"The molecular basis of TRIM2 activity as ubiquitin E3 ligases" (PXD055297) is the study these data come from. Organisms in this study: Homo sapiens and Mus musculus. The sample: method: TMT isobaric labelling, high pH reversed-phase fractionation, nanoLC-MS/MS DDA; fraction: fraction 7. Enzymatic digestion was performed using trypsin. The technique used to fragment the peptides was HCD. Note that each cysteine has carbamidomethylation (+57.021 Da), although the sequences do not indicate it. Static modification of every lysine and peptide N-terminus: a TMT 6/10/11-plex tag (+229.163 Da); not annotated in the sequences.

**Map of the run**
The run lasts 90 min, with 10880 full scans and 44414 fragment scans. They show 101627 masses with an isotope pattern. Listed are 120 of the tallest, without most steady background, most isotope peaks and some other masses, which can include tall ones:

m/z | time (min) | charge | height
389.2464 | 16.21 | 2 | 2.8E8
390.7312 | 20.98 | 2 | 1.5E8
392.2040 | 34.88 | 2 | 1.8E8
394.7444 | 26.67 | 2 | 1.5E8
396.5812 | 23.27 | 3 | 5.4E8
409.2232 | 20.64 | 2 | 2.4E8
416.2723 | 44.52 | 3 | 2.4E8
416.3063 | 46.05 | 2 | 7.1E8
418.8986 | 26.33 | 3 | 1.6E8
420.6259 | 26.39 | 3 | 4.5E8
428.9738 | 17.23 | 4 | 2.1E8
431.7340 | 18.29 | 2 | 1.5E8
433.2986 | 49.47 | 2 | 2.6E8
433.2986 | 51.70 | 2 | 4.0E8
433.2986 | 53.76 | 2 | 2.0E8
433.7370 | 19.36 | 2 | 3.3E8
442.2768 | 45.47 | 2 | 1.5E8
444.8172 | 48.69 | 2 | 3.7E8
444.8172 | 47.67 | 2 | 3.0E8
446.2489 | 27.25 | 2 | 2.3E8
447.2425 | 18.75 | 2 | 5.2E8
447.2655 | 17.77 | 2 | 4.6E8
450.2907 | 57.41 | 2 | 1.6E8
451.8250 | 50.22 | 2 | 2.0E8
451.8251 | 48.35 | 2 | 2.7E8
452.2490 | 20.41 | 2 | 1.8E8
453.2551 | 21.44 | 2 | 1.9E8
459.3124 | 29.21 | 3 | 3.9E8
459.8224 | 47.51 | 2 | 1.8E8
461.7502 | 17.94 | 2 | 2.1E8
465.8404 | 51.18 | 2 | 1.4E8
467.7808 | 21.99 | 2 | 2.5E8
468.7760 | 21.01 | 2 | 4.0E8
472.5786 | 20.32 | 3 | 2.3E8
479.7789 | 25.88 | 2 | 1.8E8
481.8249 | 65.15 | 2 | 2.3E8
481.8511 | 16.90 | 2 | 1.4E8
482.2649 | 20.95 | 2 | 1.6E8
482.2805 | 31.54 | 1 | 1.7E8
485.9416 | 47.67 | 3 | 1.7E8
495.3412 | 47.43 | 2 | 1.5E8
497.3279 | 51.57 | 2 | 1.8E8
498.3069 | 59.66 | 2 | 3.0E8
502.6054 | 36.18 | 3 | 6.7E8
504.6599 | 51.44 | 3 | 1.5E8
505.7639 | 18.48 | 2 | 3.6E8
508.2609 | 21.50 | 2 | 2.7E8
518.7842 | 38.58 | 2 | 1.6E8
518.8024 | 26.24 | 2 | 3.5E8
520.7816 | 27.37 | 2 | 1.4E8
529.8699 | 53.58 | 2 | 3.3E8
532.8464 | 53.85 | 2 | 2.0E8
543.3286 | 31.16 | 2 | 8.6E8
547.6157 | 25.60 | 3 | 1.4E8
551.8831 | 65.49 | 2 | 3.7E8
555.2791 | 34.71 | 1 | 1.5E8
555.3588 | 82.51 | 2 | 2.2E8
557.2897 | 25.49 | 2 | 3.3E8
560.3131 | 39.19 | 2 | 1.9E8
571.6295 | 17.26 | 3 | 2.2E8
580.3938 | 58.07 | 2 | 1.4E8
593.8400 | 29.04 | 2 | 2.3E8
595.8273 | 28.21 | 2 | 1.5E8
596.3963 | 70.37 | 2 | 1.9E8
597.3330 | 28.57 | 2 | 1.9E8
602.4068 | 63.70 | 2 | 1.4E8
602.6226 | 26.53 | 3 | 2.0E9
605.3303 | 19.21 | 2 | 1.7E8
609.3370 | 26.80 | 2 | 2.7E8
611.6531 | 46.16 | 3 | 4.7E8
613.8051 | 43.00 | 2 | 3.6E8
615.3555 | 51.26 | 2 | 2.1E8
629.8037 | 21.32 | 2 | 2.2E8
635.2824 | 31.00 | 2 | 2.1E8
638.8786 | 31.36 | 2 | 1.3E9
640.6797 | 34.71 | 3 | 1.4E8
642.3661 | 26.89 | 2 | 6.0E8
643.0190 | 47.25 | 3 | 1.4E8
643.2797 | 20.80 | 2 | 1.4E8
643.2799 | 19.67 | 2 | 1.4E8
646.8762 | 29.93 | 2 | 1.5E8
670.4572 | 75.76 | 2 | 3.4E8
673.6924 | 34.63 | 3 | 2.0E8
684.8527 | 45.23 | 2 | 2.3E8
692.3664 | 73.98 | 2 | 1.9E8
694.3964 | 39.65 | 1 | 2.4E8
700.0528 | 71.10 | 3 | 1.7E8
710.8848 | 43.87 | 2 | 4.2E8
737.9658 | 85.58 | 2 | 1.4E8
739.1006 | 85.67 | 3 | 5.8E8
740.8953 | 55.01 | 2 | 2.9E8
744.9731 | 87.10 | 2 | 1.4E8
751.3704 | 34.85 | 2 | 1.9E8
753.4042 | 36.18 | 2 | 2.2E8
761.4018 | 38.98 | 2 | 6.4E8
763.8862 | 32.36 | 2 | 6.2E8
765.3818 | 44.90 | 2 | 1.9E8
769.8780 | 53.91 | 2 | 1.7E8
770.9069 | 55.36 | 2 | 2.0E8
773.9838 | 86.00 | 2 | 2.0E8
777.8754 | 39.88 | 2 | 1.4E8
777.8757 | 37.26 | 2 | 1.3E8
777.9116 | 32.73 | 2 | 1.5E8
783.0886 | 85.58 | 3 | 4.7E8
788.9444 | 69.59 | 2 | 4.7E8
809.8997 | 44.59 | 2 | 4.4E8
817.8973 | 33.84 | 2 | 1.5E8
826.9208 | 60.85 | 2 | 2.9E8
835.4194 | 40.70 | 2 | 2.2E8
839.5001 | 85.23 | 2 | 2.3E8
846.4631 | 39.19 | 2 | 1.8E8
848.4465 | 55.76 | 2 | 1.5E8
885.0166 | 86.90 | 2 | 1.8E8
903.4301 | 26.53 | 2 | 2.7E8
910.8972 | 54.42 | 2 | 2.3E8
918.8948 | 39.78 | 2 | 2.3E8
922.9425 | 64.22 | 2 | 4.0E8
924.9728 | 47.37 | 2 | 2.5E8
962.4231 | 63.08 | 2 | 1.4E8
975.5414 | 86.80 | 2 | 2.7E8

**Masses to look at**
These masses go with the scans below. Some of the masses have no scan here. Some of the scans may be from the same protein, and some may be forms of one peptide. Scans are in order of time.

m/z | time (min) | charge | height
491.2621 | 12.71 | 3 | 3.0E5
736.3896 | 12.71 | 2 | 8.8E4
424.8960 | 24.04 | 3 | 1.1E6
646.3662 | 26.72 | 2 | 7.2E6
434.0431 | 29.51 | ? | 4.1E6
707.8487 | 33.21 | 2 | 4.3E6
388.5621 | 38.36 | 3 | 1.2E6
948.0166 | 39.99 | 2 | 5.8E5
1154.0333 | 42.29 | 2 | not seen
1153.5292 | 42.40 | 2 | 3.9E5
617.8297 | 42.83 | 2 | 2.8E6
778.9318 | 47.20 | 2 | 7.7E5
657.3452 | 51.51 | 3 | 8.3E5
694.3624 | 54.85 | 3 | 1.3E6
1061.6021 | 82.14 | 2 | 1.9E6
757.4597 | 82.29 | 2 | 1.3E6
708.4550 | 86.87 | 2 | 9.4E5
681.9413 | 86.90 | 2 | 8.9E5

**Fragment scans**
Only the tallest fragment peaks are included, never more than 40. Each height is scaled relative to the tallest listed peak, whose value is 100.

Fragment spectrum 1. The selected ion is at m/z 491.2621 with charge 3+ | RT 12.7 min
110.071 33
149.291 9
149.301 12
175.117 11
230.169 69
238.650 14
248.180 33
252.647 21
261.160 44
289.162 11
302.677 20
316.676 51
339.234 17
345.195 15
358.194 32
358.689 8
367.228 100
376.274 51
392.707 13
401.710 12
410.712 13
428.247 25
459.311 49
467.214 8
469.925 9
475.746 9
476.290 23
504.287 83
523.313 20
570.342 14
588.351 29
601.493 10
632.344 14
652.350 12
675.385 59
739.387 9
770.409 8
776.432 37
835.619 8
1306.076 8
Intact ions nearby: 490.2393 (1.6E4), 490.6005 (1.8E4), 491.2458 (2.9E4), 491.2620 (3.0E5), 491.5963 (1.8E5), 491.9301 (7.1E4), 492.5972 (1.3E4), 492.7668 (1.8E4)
Proposed peptide: HHQTSEM(+15.99)K
Reliability: 99%
Next best: none in contention
Fragment annotation: 110.071 [immonium H], 230.169 [intact tag], 252.647 [b2^2], 316.676 [b3^2], 339.234 [a1], 358.194 [b4-H2O^2], 358.689 [b4-NH3^2], 367.228 [b1], 376.274 [y1], 401.710 [b5-H2O^2], 410.712 [b5^2], 459.311 [y2-CH4SO], 469.925 [precursor-CH4SO^3], 475.746 [y6-H2O^2], 476.290 [a2], 504.287 [b2], 523.313 [y2], 588.351 [y3-CH4SO], 632.344 [b3], 652.350 [y3], 675.385 [y4-CH4SO], 739.387 [y4], 776.432 [y5-CH4SO]

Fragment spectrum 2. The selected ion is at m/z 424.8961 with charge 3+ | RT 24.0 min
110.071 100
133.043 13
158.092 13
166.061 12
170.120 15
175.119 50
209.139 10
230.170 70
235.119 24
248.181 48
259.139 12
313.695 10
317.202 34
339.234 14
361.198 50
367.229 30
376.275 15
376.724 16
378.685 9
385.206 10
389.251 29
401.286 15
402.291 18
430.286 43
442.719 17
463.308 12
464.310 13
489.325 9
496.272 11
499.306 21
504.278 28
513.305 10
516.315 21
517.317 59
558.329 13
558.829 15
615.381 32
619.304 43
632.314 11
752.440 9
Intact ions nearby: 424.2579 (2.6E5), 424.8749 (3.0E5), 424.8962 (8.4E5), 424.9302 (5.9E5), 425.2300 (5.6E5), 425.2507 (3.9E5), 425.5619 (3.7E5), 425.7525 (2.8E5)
Proposed peptide: SISHDDLTR
Reliability: 99%
Next best: none in contention
Fragment annotation: 110.071 [immonium H], 158.092 [y1-NH3], 175.119 [y1], 230.170 [intact tag], 259.139 [y2-NH3], 317.202 [b1], 378.685 [y6^2], 385.206 [b5^2], 389.251 [y3], 402.291 [a2], 430.286 [b2], 442.719 [b6^2], 489.325 [a3], 499.306 [b3-H2O], 504.278 [y4], 517.317 [b3], 619.304 [y5]

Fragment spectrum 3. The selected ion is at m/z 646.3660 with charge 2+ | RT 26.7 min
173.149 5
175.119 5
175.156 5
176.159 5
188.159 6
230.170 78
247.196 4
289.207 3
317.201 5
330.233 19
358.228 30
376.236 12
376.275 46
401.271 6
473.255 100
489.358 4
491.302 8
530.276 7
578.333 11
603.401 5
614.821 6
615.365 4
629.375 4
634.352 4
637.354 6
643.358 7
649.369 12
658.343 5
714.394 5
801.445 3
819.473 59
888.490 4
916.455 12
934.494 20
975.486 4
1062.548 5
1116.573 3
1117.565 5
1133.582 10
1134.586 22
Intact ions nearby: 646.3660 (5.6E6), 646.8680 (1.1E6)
Proposed peptide: QN(+0.98)GIASDK
Reliability: 99%
Next best: none in contention
Fragment annotation: 230.170 [intact tag], 330.233 [a1], 358.228 [b1], 376.275 [y1], 473.255 [b2], 491.302 [y2], 530.276 [b3], 578.333 [y3], 615.365 [a4], 637.354 [precursor-H2O^2], 643.358 [b4], 649.369 [y4], 714.394 [b5], 819.473 [y6], 916.455 [b7], 934.494 [y7]

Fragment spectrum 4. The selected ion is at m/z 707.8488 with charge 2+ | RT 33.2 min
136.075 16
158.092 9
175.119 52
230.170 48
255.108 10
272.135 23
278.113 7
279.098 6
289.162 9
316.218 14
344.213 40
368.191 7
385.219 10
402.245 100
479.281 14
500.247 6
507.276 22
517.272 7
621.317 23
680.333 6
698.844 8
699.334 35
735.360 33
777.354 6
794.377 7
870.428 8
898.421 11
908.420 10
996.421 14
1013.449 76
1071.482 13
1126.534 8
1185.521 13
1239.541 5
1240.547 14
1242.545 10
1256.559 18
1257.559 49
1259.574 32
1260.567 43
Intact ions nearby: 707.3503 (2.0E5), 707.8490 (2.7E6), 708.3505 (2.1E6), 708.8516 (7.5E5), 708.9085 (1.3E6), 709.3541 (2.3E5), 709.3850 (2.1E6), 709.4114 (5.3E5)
Proposed peptide: not identified

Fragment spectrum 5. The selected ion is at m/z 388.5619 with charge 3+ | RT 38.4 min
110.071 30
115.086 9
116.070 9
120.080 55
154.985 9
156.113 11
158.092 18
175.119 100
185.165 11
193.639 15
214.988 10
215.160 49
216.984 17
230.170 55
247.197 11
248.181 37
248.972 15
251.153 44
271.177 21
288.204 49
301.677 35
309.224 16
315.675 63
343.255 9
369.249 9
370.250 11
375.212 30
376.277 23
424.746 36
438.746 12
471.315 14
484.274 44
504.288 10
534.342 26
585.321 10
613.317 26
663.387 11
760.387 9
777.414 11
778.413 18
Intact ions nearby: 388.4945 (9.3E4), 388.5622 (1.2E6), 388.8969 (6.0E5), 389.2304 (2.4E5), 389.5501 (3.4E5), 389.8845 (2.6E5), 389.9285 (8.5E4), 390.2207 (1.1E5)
Proposed peptide: RDELVFR
Reliability: 45%
Next best: RDEIVFR (confidence 45%)
Fragment annotation for the leading candidate: 120.080 [immonium F], 158.092 [y1-NH3], 175.119 [y1], 193.639 [b1^2], 230.170 [intact tag], 251.153 [b2^2], 315.675 [b3^2], 484.274 [b2-NH3], 534.342 [y4], 613.317 [b3-NH3], 663.387 [y5], 778.413 [y6]

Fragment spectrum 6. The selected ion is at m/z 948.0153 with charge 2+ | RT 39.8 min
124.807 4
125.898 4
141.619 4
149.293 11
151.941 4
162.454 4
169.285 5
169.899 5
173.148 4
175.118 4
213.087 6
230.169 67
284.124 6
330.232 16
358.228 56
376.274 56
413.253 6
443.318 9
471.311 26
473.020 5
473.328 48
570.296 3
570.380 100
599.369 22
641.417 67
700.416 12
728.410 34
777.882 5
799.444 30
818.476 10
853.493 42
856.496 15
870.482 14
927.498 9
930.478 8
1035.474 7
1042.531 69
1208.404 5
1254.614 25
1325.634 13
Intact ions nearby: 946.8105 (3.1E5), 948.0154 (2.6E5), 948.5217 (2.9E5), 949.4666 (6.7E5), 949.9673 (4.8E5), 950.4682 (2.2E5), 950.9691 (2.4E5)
Proposed peptide: QLQEAAGDPDAPPK
Reliability: 99%
Next best: none in contention
Fragment annotation: 213.087 [int(DP)], 230.169 [intact tag], 284.124 [int(PDA)], 330.232 [a1], 358.228 [b1], 376.274 [y1], 443.318 [a2], 471.311 [b2], 473.328 [y2], 570.380 [y3], 599.369 [b3], 641.417 [y4], 700.416 [a4], 728.410 [b4], 799.444 [b5], 853.493 [y6], 870.482 [b6], 927.498 [b7], 1042.531 [b8], 1254.614 [b10], 1325.634 [b11]

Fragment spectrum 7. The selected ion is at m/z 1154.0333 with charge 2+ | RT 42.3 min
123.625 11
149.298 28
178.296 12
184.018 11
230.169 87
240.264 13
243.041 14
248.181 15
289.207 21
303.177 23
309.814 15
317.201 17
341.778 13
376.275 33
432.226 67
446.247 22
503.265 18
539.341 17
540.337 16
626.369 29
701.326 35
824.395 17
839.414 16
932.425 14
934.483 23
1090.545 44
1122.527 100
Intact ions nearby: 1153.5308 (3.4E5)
Proposed peptide: SDAM(+15.99)DTESQYSGYSYK via the M+1 peak
Reliability: 80%
Next best: none in contention
Fragment annotation: 230.169 [intact tag], 289.207 [a1], 317.201 [b1], 376.275 [y1], 432.226 [b2], 503.265 [b3], 539.341 [y2], 626.369 [y3], 701.326 [b5-CH4SO]

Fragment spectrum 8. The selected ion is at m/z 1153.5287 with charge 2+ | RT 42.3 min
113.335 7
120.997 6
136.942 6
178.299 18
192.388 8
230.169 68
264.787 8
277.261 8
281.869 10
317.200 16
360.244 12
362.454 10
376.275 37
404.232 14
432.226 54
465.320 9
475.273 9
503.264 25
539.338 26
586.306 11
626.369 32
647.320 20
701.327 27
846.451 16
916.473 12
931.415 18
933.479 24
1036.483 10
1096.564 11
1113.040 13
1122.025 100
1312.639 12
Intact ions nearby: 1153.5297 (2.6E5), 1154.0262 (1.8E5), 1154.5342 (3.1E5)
Proposed peptide: SDAM(+15.99)DTESQYSGYSYK
Reliability: 99%
Next best: none in contention
Fragment annotation: 230.169 [intact tag], 317.200 [b1], 376.275 [y1], 404.232 [a2], 432.226 [b2], 475.273 [a3], 503.264 [b3], 539.338 [y2], 626.369 [y3], 647.320 [y9-H2O^2], 701.327 [b5-CH4SO], 846.451 [y5], 931.415 [b7-CH4SO], 933.479 [y6]

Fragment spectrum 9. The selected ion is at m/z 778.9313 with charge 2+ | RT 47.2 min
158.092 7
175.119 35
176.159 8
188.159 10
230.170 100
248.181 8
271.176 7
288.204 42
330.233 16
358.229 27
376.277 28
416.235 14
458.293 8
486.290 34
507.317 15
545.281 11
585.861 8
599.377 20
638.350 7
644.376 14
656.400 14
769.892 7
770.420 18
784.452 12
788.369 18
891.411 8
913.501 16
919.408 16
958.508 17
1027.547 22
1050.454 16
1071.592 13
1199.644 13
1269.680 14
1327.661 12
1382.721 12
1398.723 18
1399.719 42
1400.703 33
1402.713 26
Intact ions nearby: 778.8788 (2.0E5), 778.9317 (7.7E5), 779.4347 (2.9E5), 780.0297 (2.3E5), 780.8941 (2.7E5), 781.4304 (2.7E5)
Proposed peptide: QQLGQENLELR
Reliability: 99%
Next best: none in contention
Fragment annotation: 158.092 [y1-NH3], 175.119 [y1], 230.170 [intact tag], 271.176 [y2-NH3], 288.204 [y2], 330.233 [a1], 358.229 [b1], 458.293 [a2], 486.290 [b2], 599.377 [b3], 644.376 [y5], 656.400 [b4], 770.420 [precursor-NH3^2], 784.452 [b5], 913.501 [b6], 958.508 [y8], 1027.547 [b7], 1071.592 [y9], 1199.644 [y10], 1269.680 [b9], 1382.721 [b10]
Looks chimeric with: GEEENMMMK/2 at m/z 778.88, with 376.277 [y1], 416.235 [b2], 507.317 [y2], 545.281 [b3], 788.369 [b5], 919.408 [b6], 1050.454 [b7]

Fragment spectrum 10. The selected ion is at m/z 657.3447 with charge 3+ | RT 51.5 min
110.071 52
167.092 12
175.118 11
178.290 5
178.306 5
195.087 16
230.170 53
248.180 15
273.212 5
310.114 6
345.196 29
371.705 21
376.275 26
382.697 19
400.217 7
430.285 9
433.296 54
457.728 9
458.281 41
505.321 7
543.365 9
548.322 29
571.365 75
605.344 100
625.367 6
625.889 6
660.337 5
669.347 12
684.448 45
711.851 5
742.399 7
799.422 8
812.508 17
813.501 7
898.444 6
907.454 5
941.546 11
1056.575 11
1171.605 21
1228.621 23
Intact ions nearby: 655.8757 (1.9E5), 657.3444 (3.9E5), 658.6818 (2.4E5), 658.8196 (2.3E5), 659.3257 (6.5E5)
Proposed peptide: DLLLQEDDGHGDGK
Reliability: 99%
Next best: none in contention
Fragment annotation: 110.071 [immonium H], 167.092 [int(GH-CO)], 195.087 [int(GH)], 230.170 [intact tag], 310.114 [int(DGH)], 345.196 [b1], 371.705 [y5^2], 376.275 [y1], 400.217 [y6^2], 430.285 [a2], 433.296 [y2], 457.728 [y7^2], 458.281 [b2], 543.365 [a3], 548.322 [y3], 571.365 [b3], 605.344 [y4], 684.448 [b4], 711.851 [b11^2], 742.399 [y5], 799.422 [y6], 812.508 [b5], 941.546 [b6], 1056.575 [b7], 1171.605 [b8], 1228.621 [b9]

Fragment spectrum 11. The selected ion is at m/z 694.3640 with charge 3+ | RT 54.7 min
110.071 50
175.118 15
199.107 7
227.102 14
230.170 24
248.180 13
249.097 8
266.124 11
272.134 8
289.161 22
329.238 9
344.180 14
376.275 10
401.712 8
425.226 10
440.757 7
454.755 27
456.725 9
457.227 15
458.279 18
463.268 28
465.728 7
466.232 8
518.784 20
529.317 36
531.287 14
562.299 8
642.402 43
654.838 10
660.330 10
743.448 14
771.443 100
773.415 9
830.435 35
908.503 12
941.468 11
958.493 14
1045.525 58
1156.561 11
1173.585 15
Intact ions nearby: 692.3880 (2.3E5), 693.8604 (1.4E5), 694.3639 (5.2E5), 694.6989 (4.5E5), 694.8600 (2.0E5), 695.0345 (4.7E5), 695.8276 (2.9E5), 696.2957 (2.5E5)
Proposed peptide: VEALEHQSQGLELENR
Reliability: 99%
Next best: none in contention
Fragment annotation: 110.071 [immonium H], 175.118 [y1], 230.170 [intact tag], 266.124 [int(HQ)], 272.134 [y2-NH3], 289.161 [y2], 329.238 [b1], 454.755 [b6^2], 458.279 [b2], 518.784 [b7^2], 529.317 [b3], 531.287 [y4], 562.299 [b8^2], 642.402 [b4], 654.838 [b10^2], 660.330 [y5], 743.448 [a5], 771.443 [b5], 773.415 [y6], 830.435 [y7], 908.503 [b6], 941.468 [y8-NH3], 958.493 [y8], 1045.525 [y9], 1156.561 [y10-NH3], 1173.585 [y10]

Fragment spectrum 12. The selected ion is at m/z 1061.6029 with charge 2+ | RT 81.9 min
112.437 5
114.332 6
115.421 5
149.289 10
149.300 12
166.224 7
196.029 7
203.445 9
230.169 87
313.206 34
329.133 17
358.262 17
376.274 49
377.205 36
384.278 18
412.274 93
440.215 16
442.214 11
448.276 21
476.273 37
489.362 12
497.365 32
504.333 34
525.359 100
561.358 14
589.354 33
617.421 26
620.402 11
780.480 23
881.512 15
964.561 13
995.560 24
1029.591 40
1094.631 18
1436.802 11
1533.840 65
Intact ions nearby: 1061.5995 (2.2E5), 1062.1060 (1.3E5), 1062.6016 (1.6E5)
Proposed peptide: M(+15.99)VIPGGIDVNTYLQK
Reliability: 99%
Next best: none in contention
Fragment annotation: 230.169 [intact tag], 358.262 [y1-H2O], 376.274 [y1], 377.205 [b1], 412.274 [b2-CH4SO], 440.215 [int(PGGID)], 448.276 [a2], 476.273 [b2], 504.333 [y2], 525.359 [b3-CH4SO], 561.358 [a3], 589.354 [b3], 617.421 [y3], 780.480 [y4], 881.512 [y5], 964.561 [b8-CH4SO], 995.560 [y6], 1094.631 [y7], 1436.802 [y11], 1533.840 [y12]

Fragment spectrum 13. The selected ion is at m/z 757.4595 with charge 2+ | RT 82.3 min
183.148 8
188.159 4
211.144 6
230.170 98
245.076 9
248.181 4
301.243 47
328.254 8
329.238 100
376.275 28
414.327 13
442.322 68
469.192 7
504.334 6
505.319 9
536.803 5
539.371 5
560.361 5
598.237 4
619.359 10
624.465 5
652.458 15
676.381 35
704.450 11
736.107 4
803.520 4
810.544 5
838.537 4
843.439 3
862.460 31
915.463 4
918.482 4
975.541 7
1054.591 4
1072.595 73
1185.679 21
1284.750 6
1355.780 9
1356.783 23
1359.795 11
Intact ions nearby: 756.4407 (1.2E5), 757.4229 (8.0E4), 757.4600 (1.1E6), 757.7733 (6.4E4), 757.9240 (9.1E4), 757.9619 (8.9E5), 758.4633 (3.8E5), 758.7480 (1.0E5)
Proposed peptide: VLPLWGNEK
Reliability: 99%
Next best: none in contention
Fragment annotation: 183.148 [int(LP-CO)], 211.144 [int(LP)], 230.170 [intact tag], 301.243 [a1], 329.238 [b1], 376.275 [y1], 414.327 [a2], 442.322 [b2], 505.319 [y2], 536.803 [y7^2], 539.371 [b3], 619.359 [y3], 624.465 [a4], 652.458 [b4], 676.381 [y4], 810.544 [a5], 838.537 [b5], 862.460 [y5], 975.541 [y6], 1054.591 [y7-H2O], 1072.595 [y7], 1185.679 [y8]

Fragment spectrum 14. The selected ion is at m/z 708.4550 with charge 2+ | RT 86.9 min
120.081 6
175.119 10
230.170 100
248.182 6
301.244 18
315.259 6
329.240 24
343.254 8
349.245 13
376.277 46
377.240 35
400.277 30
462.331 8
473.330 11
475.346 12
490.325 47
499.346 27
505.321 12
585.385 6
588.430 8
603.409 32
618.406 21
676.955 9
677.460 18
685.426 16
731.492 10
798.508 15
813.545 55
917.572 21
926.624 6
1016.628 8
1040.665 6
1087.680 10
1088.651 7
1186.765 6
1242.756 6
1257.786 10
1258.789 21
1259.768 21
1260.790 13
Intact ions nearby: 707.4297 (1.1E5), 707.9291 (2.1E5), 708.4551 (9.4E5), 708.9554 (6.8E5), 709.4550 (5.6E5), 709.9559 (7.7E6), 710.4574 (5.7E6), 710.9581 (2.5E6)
Proposed peptide: VAVWILEK
Reliability: 99%
Next best: none in contention
Fragment annotation: 230.170 [intact tag], 301.244 [a1], 329.240 [b1], 376.277 [y1], 400.277 [b2], 499.346 [b3], 505.321 [y2], 618.406 [y3], 685.426 [b4], 731.492 [y4], 798.508 [b5], 917.572 [y5], 1087.680 [y7]
Looks chimeric with: FIIPQIVK/2 at m/z 708.47, with 475.346 [y2], 490.325 [b2], 588.430 [y3], 603.409 [b3], 813.545 [y5], 926.624 [y6]

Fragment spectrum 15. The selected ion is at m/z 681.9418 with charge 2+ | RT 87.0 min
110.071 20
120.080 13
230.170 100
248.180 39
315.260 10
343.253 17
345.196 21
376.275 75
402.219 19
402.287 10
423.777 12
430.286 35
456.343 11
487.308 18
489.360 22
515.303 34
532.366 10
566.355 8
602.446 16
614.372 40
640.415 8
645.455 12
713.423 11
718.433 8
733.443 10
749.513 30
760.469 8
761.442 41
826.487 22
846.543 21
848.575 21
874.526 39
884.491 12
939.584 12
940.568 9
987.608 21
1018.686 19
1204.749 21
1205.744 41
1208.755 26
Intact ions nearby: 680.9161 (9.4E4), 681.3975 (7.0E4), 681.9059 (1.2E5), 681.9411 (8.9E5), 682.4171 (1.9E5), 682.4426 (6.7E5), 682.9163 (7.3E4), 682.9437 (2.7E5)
Proposed peptide: DGIVFLLK
Reliability: 99%
Next best: none in contention
Fragment annotation: 120.080 [immonium F], 230.170 [intact tag], 345.196 [b1], 376.275 [y1], 402.219 [b2], 487.308 [a3], 489.360 [y2], 515.303 [b3], 602.446 [y3], 614.372 [b4], 733.443 [a5], 749.513 [y4], 761.442 [b5], 848.575 [y5], 874.526 [b6], 987.608 [b7], 1018.686 [y7]

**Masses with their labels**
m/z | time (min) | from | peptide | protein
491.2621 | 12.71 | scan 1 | HHQTSEM(+15.99)K | Slc39a9
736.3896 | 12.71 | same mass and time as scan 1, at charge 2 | HHQTSEM(+15.99)K | Slc39a9
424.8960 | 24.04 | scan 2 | SISHDDLTR | Vangl2
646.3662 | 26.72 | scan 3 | QN(+0.98)GIASDK | Slc39a9
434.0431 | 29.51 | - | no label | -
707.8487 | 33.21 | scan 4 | no label | -
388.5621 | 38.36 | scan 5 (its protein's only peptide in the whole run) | RDELVFR (I or L uncertain) | Prl8a8 (or a close relative) (rests on one peptide)
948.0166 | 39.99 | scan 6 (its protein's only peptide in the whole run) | QLQEAAGDPDAPPK | Zftraf1 (rests on one peptide)
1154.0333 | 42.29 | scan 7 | SDAM(+15.99)DTESQYSGYSYK via the M+1 peak (uncertain) | Vangl2, if the peptide is right
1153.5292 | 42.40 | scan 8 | SDAM(+15.99)DTESQYSGYSYK | Vangl2
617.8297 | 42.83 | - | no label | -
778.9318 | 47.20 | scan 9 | QQLGQENLELR | Ccdc88c
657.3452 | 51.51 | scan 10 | DLLLQEDDGHGDGK | Ccdc88c
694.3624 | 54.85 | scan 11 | VEALEHQSQGLELENR | Ccdc88c
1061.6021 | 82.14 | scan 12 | M(+15.99)VIPGGIDVNTYLQK | Crmp1
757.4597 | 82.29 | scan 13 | VLPLWGNEK | Prpf38b
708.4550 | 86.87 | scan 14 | VAVWILEK | Vangl2
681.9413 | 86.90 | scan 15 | DGIVFLLK | Vangl2

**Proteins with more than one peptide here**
- Scans 1 and 3: 2 peptides of Zinc transporter ZIP9 (Slc39a9, Q8BFU1). These scans cover residues 71-86 of its 308 residues.
- Scans 2, 8, 14 and 15: 4 peptides of MKIAA1215 protein (Vangl2, Q6ZPV8). These scans cover residues 52-67, 136-144, 325-332 and 528-535 of its 575 residues. Scan 7 may belong here too.
- Scans 9, 10 and 11: 3 peptides of Protein Daple (Ccdc88c, Q6VGS5). These scans cover residues 658-673, 697-707 and 940-953 of its 2009 residues.